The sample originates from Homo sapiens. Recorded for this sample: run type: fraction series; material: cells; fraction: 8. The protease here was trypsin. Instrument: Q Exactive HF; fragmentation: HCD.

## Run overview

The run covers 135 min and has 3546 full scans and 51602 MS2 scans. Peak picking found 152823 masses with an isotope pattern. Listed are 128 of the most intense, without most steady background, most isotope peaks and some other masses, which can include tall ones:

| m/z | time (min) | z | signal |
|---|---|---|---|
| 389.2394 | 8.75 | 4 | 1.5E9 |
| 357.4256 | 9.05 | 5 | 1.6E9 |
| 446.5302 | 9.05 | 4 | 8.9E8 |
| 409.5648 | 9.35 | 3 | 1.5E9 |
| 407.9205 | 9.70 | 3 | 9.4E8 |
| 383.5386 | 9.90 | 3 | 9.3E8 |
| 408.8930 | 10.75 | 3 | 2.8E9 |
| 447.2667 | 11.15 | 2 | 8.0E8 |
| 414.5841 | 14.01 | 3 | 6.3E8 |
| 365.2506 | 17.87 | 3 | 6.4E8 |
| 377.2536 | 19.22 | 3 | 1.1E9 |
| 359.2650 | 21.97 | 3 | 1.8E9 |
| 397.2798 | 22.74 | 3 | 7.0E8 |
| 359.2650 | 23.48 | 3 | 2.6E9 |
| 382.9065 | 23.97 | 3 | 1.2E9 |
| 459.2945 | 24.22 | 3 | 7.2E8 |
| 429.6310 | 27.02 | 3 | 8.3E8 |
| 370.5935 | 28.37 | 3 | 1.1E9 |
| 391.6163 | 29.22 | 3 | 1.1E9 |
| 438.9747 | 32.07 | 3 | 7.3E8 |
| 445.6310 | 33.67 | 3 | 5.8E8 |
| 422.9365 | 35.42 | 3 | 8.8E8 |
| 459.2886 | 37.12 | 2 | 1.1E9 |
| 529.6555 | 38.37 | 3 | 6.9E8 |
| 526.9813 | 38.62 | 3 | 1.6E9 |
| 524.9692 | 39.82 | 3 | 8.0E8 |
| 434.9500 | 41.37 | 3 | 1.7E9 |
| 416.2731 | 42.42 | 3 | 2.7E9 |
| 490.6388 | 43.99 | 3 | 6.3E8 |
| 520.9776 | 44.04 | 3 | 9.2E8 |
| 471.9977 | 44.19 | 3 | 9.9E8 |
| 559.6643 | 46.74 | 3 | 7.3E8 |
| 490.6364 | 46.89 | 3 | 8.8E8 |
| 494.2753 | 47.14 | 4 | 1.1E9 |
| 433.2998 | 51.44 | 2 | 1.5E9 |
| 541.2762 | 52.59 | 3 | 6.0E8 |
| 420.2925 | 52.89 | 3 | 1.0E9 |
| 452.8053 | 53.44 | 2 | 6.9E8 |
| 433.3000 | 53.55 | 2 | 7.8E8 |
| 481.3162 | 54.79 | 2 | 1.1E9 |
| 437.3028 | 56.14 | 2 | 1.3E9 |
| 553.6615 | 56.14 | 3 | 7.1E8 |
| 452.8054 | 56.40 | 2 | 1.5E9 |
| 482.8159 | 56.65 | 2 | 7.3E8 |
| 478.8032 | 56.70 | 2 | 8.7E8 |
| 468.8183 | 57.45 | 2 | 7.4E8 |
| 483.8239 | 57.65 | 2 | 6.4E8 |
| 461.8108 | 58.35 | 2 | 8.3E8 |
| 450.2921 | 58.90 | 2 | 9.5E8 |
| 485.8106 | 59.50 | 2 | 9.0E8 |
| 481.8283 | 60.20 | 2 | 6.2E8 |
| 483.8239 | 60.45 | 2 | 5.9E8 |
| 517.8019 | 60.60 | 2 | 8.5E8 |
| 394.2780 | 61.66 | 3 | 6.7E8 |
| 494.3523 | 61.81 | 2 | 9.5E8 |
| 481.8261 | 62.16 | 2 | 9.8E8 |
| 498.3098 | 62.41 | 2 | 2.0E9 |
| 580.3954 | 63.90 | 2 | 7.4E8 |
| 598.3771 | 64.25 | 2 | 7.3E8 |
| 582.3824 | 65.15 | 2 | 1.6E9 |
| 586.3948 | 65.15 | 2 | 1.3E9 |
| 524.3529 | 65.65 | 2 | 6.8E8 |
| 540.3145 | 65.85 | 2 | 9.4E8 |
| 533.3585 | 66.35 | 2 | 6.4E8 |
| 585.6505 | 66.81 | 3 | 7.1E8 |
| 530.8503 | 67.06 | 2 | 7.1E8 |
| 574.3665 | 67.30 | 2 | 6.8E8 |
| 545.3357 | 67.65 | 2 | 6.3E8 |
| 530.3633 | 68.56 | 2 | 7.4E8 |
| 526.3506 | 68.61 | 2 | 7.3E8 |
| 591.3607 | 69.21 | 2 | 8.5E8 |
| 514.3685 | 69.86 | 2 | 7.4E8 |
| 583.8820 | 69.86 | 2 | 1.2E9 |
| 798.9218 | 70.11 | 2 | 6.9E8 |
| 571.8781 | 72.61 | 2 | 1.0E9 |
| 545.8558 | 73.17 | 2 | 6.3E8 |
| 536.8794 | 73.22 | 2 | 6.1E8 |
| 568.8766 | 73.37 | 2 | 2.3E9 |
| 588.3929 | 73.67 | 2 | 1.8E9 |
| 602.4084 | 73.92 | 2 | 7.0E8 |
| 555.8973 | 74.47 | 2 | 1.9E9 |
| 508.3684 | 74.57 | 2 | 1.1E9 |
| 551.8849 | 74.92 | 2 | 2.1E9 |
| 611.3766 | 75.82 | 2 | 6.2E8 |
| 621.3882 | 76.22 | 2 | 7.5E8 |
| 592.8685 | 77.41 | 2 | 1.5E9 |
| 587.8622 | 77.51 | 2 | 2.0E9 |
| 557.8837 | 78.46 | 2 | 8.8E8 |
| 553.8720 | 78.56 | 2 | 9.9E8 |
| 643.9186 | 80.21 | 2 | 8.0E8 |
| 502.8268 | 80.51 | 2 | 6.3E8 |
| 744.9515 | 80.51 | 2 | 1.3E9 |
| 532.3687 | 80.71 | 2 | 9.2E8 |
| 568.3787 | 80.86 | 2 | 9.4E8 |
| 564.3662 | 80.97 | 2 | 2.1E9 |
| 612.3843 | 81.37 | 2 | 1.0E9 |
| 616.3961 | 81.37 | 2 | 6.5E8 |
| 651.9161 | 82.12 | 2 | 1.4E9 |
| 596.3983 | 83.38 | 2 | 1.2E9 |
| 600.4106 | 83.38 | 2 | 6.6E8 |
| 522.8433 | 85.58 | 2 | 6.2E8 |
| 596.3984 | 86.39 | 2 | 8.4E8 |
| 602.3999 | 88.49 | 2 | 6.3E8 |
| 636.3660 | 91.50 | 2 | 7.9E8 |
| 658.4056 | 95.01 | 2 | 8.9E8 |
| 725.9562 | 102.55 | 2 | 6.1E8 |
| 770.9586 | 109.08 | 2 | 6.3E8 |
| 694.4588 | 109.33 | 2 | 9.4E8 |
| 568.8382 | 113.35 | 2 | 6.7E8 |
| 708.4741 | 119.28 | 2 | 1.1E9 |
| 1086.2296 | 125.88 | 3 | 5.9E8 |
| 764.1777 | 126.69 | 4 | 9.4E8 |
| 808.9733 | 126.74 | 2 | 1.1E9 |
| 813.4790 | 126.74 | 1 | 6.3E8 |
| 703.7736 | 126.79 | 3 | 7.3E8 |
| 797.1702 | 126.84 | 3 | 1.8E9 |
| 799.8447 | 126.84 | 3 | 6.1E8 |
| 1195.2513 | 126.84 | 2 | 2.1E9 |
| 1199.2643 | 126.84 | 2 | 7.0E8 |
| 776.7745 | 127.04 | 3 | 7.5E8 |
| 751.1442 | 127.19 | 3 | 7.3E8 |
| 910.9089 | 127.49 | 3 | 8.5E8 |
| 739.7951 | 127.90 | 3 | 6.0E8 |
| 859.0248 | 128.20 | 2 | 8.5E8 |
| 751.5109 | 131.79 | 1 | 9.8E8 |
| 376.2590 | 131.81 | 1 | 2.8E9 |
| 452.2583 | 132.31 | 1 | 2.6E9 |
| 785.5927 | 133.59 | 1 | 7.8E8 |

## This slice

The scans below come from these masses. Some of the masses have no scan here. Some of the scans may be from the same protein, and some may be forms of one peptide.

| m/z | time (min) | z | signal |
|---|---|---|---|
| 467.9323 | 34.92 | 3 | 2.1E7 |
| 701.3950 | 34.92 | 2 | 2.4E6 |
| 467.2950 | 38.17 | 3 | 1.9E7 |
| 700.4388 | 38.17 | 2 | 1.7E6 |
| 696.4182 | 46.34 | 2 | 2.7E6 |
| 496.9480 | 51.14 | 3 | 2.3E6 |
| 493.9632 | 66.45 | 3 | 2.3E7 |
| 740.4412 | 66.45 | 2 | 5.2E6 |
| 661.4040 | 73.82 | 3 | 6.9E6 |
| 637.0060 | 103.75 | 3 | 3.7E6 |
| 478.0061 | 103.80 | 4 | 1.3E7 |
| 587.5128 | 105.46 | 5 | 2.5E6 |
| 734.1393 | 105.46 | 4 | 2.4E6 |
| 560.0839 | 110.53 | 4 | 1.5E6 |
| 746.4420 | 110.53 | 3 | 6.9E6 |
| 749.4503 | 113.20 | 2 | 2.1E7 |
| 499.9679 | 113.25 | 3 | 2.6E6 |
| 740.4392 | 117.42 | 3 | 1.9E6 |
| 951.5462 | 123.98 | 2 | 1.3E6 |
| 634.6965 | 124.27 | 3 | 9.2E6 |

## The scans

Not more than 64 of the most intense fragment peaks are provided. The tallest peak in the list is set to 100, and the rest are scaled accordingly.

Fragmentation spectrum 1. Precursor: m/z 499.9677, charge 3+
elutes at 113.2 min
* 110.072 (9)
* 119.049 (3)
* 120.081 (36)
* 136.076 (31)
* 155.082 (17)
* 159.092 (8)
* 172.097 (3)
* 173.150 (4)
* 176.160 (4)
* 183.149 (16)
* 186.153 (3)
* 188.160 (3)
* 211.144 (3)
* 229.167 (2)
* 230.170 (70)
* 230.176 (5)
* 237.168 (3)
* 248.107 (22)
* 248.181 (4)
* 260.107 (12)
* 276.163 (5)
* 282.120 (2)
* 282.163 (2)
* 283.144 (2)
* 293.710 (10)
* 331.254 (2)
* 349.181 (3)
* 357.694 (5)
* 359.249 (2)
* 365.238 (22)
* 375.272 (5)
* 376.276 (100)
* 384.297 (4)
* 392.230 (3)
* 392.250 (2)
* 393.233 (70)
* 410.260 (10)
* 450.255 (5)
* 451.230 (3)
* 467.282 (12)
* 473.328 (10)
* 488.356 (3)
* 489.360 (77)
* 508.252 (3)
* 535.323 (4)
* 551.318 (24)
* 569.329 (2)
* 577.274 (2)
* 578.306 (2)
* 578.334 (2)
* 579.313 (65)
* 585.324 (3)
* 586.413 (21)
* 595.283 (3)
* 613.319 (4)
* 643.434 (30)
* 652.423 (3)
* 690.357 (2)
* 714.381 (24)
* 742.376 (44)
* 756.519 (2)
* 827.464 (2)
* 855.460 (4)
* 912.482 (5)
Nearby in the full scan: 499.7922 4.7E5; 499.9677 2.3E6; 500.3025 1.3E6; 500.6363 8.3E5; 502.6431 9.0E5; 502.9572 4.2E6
Leading candidate: (+229.16)-YWYLGPLK(+229.16), probability 0.99
Source protein: Acylglycerol kinase, mitochondrial (AGK, Q53H12)
Peaks accounted for:
376.276 y1
489.360 y2
393.233 b1
230.170 cleaved tag
579.313 b2
742.376 b3
136.076 Y immonium
643.434 y4
714.381 a3
551.318 a2
365.238 a1
586.413 y3
155.082 GP internal
183.149 PL-CO internal
293.710 y3^2
159.092 W immonium
912.482 b5
855.460 b4
211.144 PL internal
359.249 y1-NH3
756.519 y5
827.464 a4

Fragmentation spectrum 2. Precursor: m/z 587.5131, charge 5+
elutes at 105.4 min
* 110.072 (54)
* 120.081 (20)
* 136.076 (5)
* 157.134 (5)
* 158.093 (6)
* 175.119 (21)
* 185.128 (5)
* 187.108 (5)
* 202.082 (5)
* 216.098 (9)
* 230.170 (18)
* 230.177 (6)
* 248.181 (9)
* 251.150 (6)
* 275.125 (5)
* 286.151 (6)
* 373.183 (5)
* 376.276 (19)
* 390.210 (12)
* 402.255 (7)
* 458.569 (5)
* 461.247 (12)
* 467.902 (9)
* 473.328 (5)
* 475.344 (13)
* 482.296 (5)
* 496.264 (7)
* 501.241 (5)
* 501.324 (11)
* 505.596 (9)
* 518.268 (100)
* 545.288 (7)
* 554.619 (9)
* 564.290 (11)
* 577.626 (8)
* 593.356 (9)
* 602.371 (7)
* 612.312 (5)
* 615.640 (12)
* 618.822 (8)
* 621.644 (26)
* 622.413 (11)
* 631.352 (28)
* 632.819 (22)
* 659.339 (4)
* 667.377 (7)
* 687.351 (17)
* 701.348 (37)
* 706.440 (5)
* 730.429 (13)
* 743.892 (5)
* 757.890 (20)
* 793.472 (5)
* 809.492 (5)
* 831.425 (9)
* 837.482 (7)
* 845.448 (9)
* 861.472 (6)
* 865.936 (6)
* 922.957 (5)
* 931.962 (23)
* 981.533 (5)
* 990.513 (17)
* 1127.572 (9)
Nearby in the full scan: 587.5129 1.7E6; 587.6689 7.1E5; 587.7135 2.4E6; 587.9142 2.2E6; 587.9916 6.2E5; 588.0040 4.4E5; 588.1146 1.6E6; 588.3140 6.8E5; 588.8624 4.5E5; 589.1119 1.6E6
Leading candidate: (+229.16)-ATVTQMEHHHLFSNILDVLGASQR, probability 0.99
Source protein: Rho guanine nucleotide exchange factor 16 (ARHGEF16, Q5VV41)
Peaks accounted for:
518.268 y5
110.072 H immonium
701.348 b10^2
631.352 y6
621.644 b14^3
931.962 b14^2
632.819 b9^2
175.119 y1
120.081 F immonium
757.890 b11^2
230.170 cleaved tag
990.513 b7
730.429 b5
461.247 y4
390.210 y3
564.290 b8^2
501.324 b3
554.619 b12^3
845.448 y8
216.098 SQ internal
505.596 b11^3
831.425 b12^2
1127.572 b8
467.902 b10^3
402.255 b2
602.371 b4
865.936 b13-H2O^2
158.093 y1-NH3
251.150 HL internal
861.472 b6
286.151 y2-NH3
922.957 b14-H2O^2
202.082 SN internal
473.328 a3
373.183 y3-NH3
275.125 HH internal
501.241 y5-NH3
659.339 b15^3

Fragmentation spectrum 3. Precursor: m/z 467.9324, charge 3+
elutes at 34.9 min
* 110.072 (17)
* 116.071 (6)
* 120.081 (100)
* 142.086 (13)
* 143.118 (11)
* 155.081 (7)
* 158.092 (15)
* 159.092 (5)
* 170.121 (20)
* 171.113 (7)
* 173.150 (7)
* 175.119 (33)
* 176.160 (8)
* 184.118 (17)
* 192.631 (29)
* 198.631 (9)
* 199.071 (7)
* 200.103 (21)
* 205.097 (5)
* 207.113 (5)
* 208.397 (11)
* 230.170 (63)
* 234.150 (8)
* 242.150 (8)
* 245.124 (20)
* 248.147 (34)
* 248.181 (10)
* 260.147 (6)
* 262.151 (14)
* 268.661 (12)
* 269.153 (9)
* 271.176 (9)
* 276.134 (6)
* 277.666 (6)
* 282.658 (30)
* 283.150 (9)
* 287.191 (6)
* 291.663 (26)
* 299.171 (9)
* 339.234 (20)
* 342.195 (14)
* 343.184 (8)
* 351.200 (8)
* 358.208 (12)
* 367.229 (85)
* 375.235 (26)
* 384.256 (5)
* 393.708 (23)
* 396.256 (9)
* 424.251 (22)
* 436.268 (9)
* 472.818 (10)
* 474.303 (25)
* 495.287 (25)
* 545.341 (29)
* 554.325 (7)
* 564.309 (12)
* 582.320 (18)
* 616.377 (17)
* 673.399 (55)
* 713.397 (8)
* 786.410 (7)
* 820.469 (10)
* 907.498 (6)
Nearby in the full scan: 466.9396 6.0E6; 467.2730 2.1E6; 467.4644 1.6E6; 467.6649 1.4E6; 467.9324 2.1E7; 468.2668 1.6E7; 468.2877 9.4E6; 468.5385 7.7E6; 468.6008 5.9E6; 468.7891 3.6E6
Leading candidate: (+229.16)-HQSFGAAVLSR, probability 0.99
Source protein: Rho guanine nucleotide exchange factor 16 (ARHGEF16, Q5VV41)
Peaks accounted for:
120.081 F immonium
367.229 b1
230.170 cleaved tag
673.399 y7
248.147 b2^2
175.119 y1
282.658 b3-H2O^2
545.341 y5
291.663 b3^2
375.235 y3
474.303 y4
495.287 b2
393.708 b5^2
200.103 GAA internal
245.124 y2-NH3
339.234 a1
582.320 b3
110.072 H immonium
184.118 b1^2
616.377 y6
158.092 y1-NH3
262.151 y2
358.208 y3-NH3
564.309 b3-H2O
143.118 AV-CO internal
820.469 y8
299.171 GAAV internal
283.150 b3-NH3^2
242.150 AAV internal
786.410 b5
171.113 AV internal
554.325 a3
276.134 FGA internal
907.498 y9
205.097 FG internal

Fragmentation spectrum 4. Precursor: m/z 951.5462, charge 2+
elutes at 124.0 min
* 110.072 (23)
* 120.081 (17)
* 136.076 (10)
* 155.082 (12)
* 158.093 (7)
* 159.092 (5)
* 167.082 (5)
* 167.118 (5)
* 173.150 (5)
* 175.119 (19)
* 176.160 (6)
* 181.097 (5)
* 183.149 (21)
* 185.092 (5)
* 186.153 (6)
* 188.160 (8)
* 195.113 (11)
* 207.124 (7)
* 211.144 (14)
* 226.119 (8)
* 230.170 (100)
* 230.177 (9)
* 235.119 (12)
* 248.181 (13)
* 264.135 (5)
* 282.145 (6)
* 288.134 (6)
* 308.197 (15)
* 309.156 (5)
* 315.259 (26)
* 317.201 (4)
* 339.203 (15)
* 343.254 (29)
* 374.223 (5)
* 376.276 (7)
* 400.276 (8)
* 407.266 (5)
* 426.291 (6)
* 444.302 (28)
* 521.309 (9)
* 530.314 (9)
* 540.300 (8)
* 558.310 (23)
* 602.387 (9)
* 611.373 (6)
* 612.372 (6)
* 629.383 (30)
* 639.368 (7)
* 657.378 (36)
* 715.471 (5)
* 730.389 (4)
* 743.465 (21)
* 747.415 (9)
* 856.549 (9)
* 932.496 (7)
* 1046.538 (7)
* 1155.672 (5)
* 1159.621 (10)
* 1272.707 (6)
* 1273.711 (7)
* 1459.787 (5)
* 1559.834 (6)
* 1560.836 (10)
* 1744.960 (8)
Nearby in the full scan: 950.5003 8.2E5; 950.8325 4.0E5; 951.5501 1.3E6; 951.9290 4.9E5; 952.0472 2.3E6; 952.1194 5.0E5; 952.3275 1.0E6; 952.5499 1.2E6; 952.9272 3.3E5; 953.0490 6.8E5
Leading candidate: (+229.16)-ITWLLNGQPIQYAR, probability 0.99
Source protein: Myosin light chain kinase, smooth muscle (MYLK, Q15746)
Peaks accounted for:
230.170 cleaved tag
343.254 b1
444.302 b2
315.259 a1
743.465 b4
175.119 y1
339.203 QPI internal
1159.621 y10
1560.836 y13 13C
136.076 Y immonium
602.387 a3
747.415 y6
856.549 b5
1046.538 y9
932.496 y8
158.093 y1-NH3
1273.711 y11 13C
612.372 b3-H2O
1559.834 y13
1272.707 y11
426.291 b2-H2O
715.471 a4
1155.672 b8
159.092 W immonium
730.389 y6-NH3

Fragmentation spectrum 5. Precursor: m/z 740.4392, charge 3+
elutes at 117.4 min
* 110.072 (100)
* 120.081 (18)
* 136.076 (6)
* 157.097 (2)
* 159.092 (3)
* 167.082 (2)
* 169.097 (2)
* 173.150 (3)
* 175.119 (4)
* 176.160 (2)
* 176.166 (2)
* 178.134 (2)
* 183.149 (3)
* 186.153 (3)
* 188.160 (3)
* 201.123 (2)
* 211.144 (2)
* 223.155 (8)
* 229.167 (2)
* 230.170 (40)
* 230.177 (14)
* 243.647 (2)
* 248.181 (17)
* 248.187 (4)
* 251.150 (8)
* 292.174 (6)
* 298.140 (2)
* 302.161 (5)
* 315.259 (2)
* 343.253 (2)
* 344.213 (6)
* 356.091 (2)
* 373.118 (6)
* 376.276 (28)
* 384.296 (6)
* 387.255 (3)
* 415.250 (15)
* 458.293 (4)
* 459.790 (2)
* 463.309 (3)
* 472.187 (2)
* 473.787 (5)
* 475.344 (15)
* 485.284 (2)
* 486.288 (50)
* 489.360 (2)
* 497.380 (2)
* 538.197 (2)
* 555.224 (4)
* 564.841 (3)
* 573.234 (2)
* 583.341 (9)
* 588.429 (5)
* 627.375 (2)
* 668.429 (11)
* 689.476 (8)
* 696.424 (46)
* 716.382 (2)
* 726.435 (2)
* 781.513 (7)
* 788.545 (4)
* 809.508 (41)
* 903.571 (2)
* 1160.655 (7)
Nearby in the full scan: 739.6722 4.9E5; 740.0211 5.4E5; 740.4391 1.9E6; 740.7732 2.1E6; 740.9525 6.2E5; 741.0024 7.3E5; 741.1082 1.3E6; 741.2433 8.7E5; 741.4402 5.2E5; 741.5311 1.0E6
Leading candidate: (+229.16)-NAAPILHLS(-18.01)GMDVTIVK(+229.16), probability 0.90
Source protein: Acylglycerol kinase, mitochondrial (AGK, Q53H12)
Peaks accounted for:
110.072 H immonium
486.288 b3
696.424 b5
809.508 b6
230.170 cleaved tag
376.276 y1
415.250 b2
475.344 y2
668.429 a5
583.341 b4
223.155 LH-CO internal
689.476 y4
251.150 LH internal
1160.655 y9
781.513 a6
344.213 b1
373.118 S(-18.01)GMD internal
588.429 y3
473.787 b7^2
788.545 y5
458.293 a3
183.149 PI-CO internal
564.841 b9^2
387.255 a2
211.144 PI internal
201.123 VT internal
903.571 y6
716.382 b12^2
169.097 AP internal

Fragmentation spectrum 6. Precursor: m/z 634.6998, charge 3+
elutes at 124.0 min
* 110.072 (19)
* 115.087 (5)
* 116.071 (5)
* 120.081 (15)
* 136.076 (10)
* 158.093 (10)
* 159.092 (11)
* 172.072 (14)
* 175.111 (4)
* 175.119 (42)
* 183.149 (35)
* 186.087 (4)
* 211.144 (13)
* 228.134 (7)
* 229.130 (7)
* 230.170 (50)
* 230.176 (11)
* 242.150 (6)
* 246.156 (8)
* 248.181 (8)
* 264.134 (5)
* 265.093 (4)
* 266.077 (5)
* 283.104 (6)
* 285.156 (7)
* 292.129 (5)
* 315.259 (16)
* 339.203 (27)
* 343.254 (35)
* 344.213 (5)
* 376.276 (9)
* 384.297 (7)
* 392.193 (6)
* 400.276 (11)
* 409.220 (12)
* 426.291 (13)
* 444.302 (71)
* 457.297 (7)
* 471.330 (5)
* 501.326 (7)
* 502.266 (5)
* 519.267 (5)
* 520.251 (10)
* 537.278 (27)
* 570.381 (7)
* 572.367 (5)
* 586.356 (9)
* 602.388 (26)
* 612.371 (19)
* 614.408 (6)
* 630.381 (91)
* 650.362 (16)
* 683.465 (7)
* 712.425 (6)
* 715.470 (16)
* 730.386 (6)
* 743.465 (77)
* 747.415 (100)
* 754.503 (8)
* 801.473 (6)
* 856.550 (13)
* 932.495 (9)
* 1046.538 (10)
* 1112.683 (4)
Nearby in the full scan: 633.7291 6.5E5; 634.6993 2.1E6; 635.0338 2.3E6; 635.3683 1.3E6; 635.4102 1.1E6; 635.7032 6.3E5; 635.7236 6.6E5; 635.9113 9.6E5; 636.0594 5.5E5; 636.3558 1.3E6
Same neutral mass as scan 4, at another charge and at about the same time. Recurring here: scan 4's b1, b2, b4, b5, y1, y6, y8 and y9.
Leading candidate: (+229.16)-ITWLLNGQPIQYAR, probability 0.99
Source protein: Myosin light chain kinase, smooth muscle (MYLK, Q15746)
Peaks accounted for:
747.415 y6
630.381 b3
743.465 b4
444.302 b2
230.170 cleaved tag
175.119 y1
343.254 b1
183.149 PI-CO internal
537.278 y4
339.203 QPI internal
602.388 a3
612.371 b3-H2O
650.362 y5
715.470 a4
315.259 a1
172.072 NG internal
426.291 b2-H2O
211.144 PI internal
856.550 b5
409.220 y3
159.092 W immonium
1046.538 y9
158.093 y1-NH3
136.076 Y immonium
520.251 y4-NH3
932.495 y8
246.156 y2
228.134 LN internal
229.130 y2-NH3
285.156 LNG internal
242.150 IQ internal
730.386 y6-NH3
392.193 y3-NH3
502.266 PIQY internal
292.129 QY internal
264.134 QY-CO internal
519.267 y4-H2O
186.087 GQ internal

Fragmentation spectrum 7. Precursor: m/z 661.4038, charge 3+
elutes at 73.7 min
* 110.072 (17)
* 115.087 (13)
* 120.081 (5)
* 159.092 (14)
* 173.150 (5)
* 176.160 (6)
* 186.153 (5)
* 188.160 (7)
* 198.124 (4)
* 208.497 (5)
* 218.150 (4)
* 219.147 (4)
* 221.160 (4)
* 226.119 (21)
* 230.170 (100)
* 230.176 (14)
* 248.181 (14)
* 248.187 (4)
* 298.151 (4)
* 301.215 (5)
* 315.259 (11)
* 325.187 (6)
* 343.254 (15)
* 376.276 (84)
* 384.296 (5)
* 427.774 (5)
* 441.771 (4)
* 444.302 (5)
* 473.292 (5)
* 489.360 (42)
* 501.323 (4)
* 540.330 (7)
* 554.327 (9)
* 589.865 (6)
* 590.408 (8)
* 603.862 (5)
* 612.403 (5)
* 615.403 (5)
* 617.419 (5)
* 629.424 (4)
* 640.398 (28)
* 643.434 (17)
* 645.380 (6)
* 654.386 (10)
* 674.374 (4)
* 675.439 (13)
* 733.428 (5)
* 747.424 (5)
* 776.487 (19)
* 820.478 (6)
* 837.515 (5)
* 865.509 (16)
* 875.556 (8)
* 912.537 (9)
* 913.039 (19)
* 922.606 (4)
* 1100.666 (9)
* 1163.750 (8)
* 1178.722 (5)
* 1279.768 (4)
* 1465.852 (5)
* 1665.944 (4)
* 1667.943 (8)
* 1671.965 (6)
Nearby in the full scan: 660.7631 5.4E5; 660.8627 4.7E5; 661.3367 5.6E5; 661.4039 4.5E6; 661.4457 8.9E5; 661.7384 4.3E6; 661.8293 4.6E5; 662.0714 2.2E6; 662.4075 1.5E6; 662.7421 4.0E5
Leading candidate: (+229.16)-ITGRPQPQVTWLK(+229.16), probability 0.99
Source protein: Myosin light chain kinase, smooth muscle (MYLK, Q15746)
Peaks accounted for:
230.170 cleaved tag
376.276 y1
489.360 y2
640.398 b4-NH3
226.119 PQ internal
776.487 y4
865.509 b6-NH3
343.254 b1
159.092 W immonium
675.439 y3
315.259 a1
654.386 b10^2
554.327 b8^2
1100.666 y7
875.556 y5
645.380 b10-H2O^2
325.187 PQV internal
820.478 y12^2
444.302 b2
747.424 b11^2
603.862 b9^2
198.124 PQ-CO internal
441.771 b6^2
501.323 b3

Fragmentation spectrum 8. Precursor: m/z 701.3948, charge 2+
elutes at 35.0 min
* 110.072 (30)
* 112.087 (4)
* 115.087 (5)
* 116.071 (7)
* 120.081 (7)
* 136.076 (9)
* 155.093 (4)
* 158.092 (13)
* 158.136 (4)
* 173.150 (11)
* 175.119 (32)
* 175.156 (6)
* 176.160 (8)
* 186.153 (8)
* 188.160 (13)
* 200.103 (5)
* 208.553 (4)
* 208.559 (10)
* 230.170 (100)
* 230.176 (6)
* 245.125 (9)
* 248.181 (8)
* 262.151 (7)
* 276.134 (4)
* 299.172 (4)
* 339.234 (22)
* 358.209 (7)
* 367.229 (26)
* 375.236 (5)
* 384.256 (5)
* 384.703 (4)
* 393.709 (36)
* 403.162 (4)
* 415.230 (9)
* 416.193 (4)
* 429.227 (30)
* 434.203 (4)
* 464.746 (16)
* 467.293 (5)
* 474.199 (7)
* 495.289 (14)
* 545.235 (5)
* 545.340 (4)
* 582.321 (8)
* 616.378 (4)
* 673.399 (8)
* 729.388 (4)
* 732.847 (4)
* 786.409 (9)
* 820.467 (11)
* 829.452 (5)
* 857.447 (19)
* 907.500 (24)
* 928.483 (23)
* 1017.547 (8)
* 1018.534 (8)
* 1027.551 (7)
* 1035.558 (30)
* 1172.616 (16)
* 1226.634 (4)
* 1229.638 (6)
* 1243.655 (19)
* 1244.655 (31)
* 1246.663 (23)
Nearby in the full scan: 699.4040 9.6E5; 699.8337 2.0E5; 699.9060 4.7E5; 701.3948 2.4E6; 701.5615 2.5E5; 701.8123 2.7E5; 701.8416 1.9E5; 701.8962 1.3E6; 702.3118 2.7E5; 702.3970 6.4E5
Same neutral mass as scan 3, in a different charge state and at about the same time. Shared peaks include that scan's y1, y2, y3, y5, y6, y7, y8 and y9.
Leading candidate: (+229.16)-HQSFGAAVLSR, probability 0.99
Source protein: Rho guanine nucleotide exchange factor 16 (ARHGEF16, Q5VV41)
Peaks accounted for:
230.170 cleaved tag
393.709 b5^2
175.119 y1
1035.558 y10
429.227 b6^2
110.072 H immonium
367.229 b1
907.500 y9
928.483 b7
339.234 a1
857.447 b6
464.746 b7^2
495.289 b2
158.092 y1-NH3
820.467 y8
786.409 b5
245.125 y2-NH3
1017.547 y10-H2O
582.321 b3
673.399 y7
1018.534 y10-NH3
262.151 y2
120.081 F immonium
358.209 y3-NH3
1027.551 b8
829.452 a6
375.236 y3
200.103 GAA internal
467.293 a2
545.340 y5
276.134 FGA internal
299.172 GAAV internal
729.388 b4
616.378 y6
384.703 b5-H2O^2
112.087 R-NH3 immonium

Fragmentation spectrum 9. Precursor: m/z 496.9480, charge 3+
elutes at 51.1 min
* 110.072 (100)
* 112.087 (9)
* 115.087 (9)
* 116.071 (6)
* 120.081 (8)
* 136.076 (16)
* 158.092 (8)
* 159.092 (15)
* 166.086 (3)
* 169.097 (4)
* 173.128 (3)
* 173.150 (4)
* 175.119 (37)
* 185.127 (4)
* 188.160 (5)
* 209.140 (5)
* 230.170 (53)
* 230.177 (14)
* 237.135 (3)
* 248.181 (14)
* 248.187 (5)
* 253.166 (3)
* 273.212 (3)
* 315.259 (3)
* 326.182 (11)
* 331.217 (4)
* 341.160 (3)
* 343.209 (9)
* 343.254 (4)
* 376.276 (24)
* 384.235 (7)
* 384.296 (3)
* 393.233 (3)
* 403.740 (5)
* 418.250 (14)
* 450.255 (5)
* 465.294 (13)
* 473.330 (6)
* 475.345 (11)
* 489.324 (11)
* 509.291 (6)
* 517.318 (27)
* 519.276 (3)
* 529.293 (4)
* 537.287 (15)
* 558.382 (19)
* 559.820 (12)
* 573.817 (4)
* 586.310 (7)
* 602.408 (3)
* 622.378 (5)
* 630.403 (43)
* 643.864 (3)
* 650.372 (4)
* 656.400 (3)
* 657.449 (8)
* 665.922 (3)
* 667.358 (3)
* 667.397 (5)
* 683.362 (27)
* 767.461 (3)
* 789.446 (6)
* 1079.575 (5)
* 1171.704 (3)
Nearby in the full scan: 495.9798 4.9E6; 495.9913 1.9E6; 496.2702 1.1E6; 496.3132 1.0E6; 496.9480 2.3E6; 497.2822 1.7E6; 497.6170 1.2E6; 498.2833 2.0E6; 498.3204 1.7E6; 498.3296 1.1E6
Leading candidate: (+229.16)-YGSLRPGWPAR, probability 0.99
Source protein: Myosin light chain kinase, smooth muscle (MYLK, Q15746)
Peaks accounted for:
230.170 cleaved tag
175.119 y1
683.362 y6
136.076 Y immonium
537.287 b3
159.092 W immonium
326.182 y3-NH3
343.209 y3
112.087 R-NH3 immonium
158.092 y1-NH3
586.310 y5
509.291 a3
789.446 b5-NH3
450.255 b2
1079.575 y10-NH3
403.740 b5^2
622.378 a4
529.293 y4
650.372 b4
573.817 b8^2
519.276 b3-H2O
393.233 b1
341.160 PGW internal

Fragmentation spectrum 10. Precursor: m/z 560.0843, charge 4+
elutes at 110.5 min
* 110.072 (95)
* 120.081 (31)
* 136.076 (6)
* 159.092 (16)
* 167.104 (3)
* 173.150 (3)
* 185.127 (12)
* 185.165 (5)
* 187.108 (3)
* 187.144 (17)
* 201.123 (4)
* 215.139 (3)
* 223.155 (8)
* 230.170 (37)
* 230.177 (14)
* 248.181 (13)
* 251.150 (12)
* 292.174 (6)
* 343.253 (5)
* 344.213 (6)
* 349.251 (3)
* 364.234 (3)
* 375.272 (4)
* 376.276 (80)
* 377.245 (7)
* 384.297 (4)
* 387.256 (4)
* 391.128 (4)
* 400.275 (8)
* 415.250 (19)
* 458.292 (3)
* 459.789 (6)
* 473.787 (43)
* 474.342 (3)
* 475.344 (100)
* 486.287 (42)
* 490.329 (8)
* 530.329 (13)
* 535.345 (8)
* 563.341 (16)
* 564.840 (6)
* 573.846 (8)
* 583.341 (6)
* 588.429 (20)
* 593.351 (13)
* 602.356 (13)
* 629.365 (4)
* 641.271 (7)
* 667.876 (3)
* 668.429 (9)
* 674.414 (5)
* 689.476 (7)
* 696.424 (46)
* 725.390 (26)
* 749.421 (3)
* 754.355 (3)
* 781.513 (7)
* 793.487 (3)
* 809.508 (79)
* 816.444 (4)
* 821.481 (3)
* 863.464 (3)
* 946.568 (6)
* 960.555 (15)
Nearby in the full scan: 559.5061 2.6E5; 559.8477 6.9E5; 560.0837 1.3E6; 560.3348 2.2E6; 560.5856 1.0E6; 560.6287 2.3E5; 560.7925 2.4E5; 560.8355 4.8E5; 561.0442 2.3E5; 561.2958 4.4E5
Compared with scan 5, the neutral mass is about 18.01 Da heavier. The peaks in common include that scan's b4, b5, b6, b7^2, y1, y2, y3 and y4. Moved by the same mass, divided by the ion's charge: that scan's b9^2 to 573.846, b12^2 to 725.390.
Leading candidate: (+229.16)-NAAPILHLSGMDVTIVK(+229.16), probability 0.99
Source protein: Acylglycerol kinase, mitochondrial (AGK, Q53H12)
Peaks accounted for:
475.344 y2
110.072 H immonium
376.276 y1
809.508 b6
696.424 b5
473.787 b7^2
486.287 b3
230.170 cleaved tag
725.390 b12^2
588.429 y3
415.250 b2
187.144 TI-CO internal
602.356 b10^2
593.351 b10-H2O^2
530.329 b8^2
251.150 LH internal
668.429 a5
573.846 b9^2
223.155 LH-CO internal
689.476 y4
781.513 a6
583.341 b4
564.840 b9-H2O^2
946.568 b7
344.213 b1
387.256 a2
816.444 b14-H2O^2
391.128 SGMD internal
201.123 LS internal
458.292 a3
667.876 b11^2
215.139 TI internal
364.234 ILH internal

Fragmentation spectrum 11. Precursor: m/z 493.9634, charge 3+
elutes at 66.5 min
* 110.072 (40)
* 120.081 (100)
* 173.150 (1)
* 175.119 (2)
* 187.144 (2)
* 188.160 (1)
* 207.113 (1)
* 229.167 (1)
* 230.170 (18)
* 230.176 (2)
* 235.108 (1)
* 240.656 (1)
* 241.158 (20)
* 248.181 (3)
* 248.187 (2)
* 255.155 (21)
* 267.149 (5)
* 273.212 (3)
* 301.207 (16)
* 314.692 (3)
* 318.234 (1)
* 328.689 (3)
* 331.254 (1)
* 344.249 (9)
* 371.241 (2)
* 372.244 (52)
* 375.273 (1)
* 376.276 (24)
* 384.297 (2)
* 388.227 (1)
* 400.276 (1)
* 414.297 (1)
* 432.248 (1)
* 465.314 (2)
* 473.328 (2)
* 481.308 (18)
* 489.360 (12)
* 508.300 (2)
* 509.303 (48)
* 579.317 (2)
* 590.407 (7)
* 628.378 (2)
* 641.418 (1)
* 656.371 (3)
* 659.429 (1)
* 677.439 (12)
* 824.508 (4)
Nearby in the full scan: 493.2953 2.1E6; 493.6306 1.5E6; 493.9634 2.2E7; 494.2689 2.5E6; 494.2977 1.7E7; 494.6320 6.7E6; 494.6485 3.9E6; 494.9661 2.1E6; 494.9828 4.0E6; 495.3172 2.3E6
Leading candidate: (+229.16)-AAHFFSTLK(+229.16), probability 0.99
Source protein: Acylglycerol kinase, mitochondrial (AGK, Q53H12)
Peaks accounted for:
120.081 F immonium
372.244 b2
509.303 b3
110.072 H immonium
376.276 y1
255.155 b3^2
230.170 cleaved tag
481.308 a3
301.207 b1
677.439 y4
489.360 y2
344.249 a2
590.407 y3
824.508 y5
328.689 b4^2
273.212 a1
656.371 b4
628.378 a4
659.429 y4-H2O
235.108 FS internal
207.113 FS-CO internal

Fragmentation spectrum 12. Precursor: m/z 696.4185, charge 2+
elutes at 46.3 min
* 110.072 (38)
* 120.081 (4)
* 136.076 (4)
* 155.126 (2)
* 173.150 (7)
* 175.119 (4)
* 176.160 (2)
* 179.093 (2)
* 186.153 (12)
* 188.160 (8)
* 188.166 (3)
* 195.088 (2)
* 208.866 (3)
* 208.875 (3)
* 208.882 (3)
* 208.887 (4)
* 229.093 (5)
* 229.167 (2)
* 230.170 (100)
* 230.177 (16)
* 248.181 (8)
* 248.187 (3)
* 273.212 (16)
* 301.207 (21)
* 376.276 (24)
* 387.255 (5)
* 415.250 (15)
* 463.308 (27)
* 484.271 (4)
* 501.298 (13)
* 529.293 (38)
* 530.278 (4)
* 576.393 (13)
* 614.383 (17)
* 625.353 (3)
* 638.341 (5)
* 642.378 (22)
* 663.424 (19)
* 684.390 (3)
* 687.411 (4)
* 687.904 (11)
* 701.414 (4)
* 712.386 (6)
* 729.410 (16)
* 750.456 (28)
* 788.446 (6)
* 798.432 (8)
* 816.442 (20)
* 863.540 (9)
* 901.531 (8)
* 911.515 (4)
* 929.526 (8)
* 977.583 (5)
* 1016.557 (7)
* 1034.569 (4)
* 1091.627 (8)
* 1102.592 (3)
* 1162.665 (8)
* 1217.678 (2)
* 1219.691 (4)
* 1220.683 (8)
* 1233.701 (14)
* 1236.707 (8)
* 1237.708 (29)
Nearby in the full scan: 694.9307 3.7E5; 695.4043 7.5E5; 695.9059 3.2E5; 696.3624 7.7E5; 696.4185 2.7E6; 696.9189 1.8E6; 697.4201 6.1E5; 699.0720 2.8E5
Leading candidate: (+229.16)-ANNLSSLSK(+229.16), probability 0.99
Source protein: Vesicle-trafficking protein SEC22b (SEC22B, O75396)
Peaks accounted for:
230.170 cleaved tag
529.293 b3
750.456 y5
463.308 y2
376.276 y1
642.378 b4
301.207 b1
816.442 b6
663.424 y4
614.383 a4
273.212 a1
729.410 b5
415.250 b2
501.298 a3
576.393 y3
687.904 p-NH3^2
863.540 y6
929.526 b7
798.432 b6-H2O
901.531 a7
1091.627 y8
1016.557 b8
788.446 a6
712.386 b5-NH3
977.583 y7
229.093 NN internal
387.255 a2
687.411 p-H2O^2
701.414 a5
911.515 b7-H2O
625.353 b4-NH3

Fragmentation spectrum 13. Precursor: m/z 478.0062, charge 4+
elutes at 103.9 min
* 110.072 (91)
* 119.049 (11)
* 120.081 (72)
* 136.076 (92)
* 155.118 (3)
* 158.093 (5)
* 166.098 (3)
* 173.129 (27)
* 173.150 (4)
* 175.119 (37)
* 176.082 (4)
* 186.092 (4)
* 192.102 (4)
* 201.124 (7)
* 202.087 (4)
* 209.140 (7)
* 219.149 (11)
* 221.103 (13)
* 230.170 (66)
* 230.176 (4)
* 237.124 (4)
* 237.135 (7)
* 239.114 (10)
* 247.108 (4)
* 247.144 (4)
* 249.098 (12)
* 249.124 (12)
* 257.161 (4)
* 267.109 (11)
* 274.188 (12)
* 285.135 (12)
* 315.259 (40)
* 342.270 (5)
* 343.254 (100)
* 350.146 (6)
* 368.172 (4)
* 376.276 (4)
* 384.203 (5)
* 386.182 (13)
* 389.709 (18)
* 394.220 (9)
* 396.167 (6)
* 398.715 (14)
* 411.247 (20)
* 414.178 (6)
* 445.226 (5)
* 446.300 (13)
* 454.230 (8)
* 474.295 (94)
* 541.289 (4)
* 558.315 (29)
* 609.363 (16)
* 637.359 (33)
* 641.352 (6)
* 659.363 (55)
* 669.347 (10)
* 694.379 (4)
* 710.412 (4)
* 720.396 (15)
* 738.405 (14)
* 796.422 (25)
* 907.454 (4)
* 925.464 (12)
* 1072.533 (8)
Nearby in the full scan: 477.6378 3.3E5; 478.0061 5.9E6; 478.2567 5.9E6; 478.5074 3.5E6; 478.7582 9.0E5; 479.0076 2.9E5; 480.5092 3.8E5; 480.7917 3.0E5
Leading candidate: (+229.16)-IMYTVFEHTFHVR, probability 0.99
Source protein: Glycine--tRNA ligase (GARS1, P41250)
Peaks accounted for:
343.254 b1
474.295 b2
136.076 Y immonium
110.072 H immonium
120.081 F immonium
230.170 cleaved tag
659.363 y5
315.259 a1
175.119 y1
637.359 b3
558.315 y4
173.129 TV-CO internal
796.422 y6
411.247 y3
389.709 y6-H2O^2
609.363 a3
720.396 b4-H2O
738.405 b4
398.715 y6^2
221.103 HT-H2O internal
446.300 a2
386.182 HTF internal
274.188 y2
249.124 TF internal
249.098 EH-H2O internal
925.464 y7
285.135 FH internal
267.109 EH internal
219.149 VF-CO internal
239.114 HT internal
394.220 y3-NH3
1072.533 y8
454.230 y7-H2O^2
201.124 TV internal
209.140 HV-CO internal
237.135 HV internal
414.178 FEH internal
641.352 y5-H2O
396.167 FEH-H2O internal
384.203 FHV internal
158.093 y1-NH3
710.412 a4
541.289 y4-NH3
368.172 HTF-H2O internal
257.161 y2-NH3
247.144 VF internal
907.454 y7-H2O

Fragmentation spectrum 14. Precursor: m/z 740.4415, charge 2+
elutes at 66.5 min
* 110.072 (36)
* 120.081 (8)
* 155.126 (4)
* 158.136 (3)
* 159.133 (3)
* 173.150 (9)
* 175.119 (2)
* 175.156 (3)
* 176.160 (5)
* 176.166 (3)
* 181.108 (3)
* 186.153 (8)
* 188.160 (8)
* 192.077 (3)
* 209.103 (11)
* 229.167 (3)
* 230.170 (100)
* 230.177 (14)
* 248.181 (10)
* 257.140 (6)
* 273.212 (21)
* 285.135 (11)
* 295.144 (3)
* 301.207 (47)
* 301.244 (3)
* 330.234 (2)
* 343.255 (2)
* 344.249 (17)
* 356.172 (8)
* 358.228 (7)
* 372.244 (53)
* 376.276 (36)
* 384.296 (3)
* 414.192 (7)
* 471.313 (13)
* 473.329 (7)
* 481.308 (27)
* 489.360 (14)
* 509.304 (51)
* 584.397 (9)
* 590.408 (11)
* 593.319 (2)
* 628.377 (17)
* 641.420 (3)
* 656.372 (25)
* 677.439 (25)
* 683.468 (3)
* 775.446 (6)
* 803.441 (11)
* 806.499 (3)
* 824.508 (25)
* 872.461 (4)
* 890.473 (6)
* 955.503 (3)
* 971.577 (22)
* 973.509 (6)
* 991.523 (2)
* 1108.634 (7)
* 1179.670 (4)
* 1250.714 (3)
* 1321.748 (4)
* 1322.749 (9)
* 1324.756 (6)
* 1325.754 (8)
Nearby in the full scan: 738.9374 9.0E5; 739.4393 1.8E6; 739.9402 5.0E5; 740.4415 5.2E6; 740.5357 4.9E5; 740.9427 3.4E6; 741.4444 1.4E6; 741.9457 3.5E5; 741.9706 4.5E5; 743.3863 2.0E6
The same neutral mass as scan 11, in a different charge state and at about the same time. Shared peaks include that scan's b2, b3, b4, y1, y2, y3, y4 and y5.
Leading candidate: (+229.16)-AAHFFSTLK(+229.16), probability 0.99
Source protein: Acylglycerol kinase, mitochondrial (AGK, Q53H12)
Peaks accounted for:
230.170 cleaved tag
372.244 b2
509.304 b3
301.207 b1
376.276 y1
110.072 H immonium
481.308 a3
677.439 y4
824.508 y5
656.372 b4
971.577 y6
273.212 a1
344.249 a2
628.377 a4
489.360 y2
209.103 AH internal
803.441 b5
285.135 HF internal
590.408 y3
120.081 F immonium
356.172 AHF internal
1108.634 y7
257.140 HF-CO internal
973.509 b7-H2O
775.446 a5
890.473 b6
872.461 b6-H2O
1179.670 y8
181.108 AH-CO internal
806.499 y5-H2O
295.144 FF internal
991.523 b7

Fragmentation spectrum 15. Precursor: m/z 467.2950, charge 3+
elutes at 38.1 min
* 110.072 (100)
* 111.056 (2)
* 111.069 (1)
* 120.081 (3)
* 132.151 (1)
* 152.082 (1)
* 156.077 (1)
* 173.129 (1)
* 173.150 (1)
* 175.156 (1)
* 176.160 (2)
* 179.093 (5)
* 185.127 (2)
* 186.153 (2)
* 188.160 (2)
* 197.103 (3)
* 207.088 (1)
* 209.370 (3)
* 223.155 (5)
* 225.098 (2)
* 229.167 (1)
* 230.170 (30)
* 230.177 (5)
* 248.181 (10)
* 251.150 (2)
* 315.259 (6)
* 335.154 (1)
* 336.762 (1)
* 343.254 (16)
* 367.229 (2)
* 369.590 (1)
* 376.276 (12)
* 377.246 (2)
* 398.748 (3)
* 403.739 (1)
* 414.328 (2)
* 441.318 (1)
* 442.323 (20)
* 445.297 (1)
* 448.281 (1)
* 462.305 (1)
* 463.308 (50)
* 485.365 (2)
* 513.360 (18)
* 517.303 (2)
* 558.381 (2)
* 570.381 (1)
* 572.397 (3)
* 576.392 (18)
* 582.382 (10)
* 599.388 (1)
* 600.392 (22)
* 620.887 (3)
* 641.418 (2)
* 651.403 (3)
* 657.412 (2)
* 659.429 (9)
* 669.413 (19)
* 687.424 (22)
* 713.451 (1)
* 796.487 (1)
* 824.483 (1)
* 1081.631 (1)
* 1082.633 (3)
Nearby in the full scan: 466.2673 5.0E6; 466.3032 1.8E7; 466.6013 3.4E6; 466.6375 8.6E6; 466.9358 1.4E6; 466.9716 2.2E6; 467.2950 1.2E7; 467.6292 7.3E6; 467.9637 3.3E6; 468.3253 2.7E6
Leading candidate: (+229.16)-LVASSHISK(+229.16), probability 0.99
Source protein: Myosin light chain kinase, smooth muscle (MYLK, Q15746)
Peaks accounted for:
110.072 H immonium
463.308 y2
230.170 cleaved tag
600.392 b4
687.424 b5
442.323 b2
669.413 b5-H2O
576.392 y3
513.360 b3
343.254 b1
376.276 y1
582.382 b4-H2O
659.429 a5
315.259 a1
223.155 y2-H2O^2
572.397 a4
197.103 SH-CO internal
414.328 a2
251.150 HI internal
225.098 SH internal
558.381 y3-H2O
485.365 a3
796.487 a6
403.739 b6-H2O^2
445.297 y2-H2O
824.483 b6
207.088 SH-H2O internal
713.451 y4

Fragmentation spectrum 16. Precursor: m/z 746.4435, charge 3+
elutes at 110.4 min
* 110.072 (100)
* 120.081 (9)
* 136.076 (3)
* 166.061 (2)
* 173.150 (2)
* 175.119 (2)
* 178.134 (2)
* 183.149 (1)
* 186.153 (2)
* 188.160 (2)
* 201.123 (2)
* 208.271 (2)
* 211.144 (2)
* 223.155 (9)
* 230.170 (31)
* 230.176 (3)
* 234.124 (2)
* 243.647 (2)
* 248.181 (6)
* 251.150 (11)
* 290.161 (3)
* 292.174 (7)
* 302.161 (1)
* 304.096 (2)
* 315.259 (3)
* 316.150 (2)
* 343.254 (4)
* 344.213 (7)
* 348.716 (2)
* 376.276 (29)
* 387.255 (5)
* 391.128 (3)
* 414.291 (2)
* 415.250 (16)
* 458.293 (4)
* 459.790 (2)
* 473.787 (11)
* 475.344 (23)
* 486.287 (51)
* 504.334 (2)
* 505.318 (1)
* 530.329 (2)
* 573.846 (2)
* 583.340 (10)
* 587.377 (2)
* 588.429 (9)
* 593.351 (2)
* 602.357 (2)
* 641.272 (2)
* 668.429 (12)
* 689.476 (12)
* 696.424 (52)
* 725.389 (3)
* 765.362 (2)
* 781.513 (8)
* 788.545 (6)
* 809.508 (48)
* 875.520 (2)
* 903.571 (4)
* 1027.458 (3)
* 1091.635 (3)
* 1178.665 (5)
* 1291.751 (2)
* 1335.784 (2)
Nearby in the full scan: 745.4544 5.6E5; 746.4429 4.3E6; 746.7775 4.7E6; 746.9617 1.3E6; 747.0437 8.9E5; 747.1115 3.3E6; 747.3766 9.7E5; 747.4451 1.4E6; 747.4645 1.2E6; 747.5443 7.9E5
Same neutral mass as scan 10, in a different charge state and at about the same time. The peaks in common include that scan's b8^2, b9^2, b10^2, b12^2, y1, y2, y3 and y4.
Leading candidate: (+229.16)-NAAPILHLSGMDVTIVK(+229.16), probability 0.99
Source protein: Acylglycerol kinase, mitochondrial (AGK, Q53H12)
Peaks accounted for:
110.072 H immonium
696.424 b5
486.287 b3
809.508 b6
230.170 cleaved tag
376.276 y1
475.344 y2
415.250 b2
689.476 y4
668.429 a5
473.787 b7^2
251.150 LH internal
583.340 b4
588.429 y3
223.155 LH-CO internal
781.513 a6
344.213 b1
788.545 y5
1178.665 y9
387.255 a2
458.293 a3
903.571 y6
391.128 SGMD internal
1091.635 y8
725.389 b12^2
602.357 b10^2
573.846 b9^2
201.123 LS internal
304.096 GMD internal
211.144 PI internal
530.329 b8^2
593.351 b10-H2O^2
316.150 DVT internal
1291.751 y10
183.149 PI-CO internal

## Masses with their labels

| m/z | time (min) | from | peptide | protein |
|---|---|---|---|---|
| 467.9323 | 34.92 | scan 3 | (+229.16)-HQSFGAAVLSR | ARHGEF16 |
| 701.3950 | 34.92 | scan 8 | (+229.16)-HQSFGAAVLSR | ARHGEF16 |
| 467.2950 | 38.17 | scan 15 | (+229.16)-LVASSHISK(+229.16) | MYLK |
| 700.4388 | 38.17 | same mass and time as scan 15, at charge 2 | (+229.16)-LVASSHISK(+229.16) | MYLK |
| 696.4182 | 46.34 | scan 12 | (+229.16)-ANNLSSLSK(+229.16) | SEC22B |
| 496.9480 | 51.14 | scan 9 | (+229.16)-YGSLRPGWPAR | MYLK |
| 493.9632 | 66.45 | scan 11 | (+229.16)-AAHFFSTLK(+229.16) | AGK |
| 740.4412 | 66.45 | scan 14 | (+229.16)-AAHFFSTLK(+229.16) | AGK |
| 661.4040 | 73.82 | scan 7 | (+229.16)-ITGRPQPQVTWLK(+229.16) | MYLK |
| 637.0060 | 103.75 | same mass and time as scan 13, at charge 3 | (+229.16)-IMYTVFEHTFHVR | GARS1 |
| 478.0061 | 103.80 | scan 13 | (+229.16)-IMYTVFEHTFHVR | GARS1 |
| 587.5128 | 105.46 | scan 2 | (+229.16)-ATVTQMEHHHLFSNILDVLGASQR | ARHGEF16 |
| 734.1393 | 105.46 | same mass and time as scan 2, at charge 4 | (+229.16)-ATVTQMEHHHLFSNILDVLGASQR | ARHGEF16 |
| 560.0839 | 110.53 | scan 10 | (+229.16)-NAAPILHLSGMDVTIVK(+229.16) | AGK |
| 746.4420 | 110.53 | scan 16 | (+229.16)-NAAPILHLSGMDVTIVK(+229.16) | AGK |
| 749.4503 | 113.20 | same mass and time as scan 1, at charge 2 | (+229.16)-YWYLGPLK(+229.16) | AGK |
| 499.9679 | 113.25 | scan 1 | (+229.16)-YWYLGPLK(+229.16) | AGK |
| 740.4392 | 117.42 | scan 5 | (+229.16)-NAAPILHLS(-18.01)GMDVTIVK(+229.16) | AGK |
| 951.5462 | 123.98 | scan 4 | (+229.16)-ITWLLNGQPIQYAR | MYLK |
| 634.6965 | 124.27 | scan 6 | (+229.16)-ITWLLNGQPIQYAR | MYLK |

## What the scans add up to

- Scans 1, 5, 10, 11, 14 and 16: 3 peptides of Acylglycerol kinase, mitochondrial (AGK, Q53H12). These scans cover residues 83-99, 224-231 and 234-242 of its 422 residues.
- Scans 2, 3 and 8: 2 peptides of Rho guanine nucleotide exchange factor 16 (ARHGEF16, Q5VV41). These scans cover residues 105-115 and 318-341 of its 709 residues.
- Scans 4, 6, 7, 9 and 15: 4 peptides of Myosin light chain kinase, smooth muscle (MYLK, Q15746). These scans cover residues 6-14, 184-196, 545-558 and 846-856 of its 1914 residues.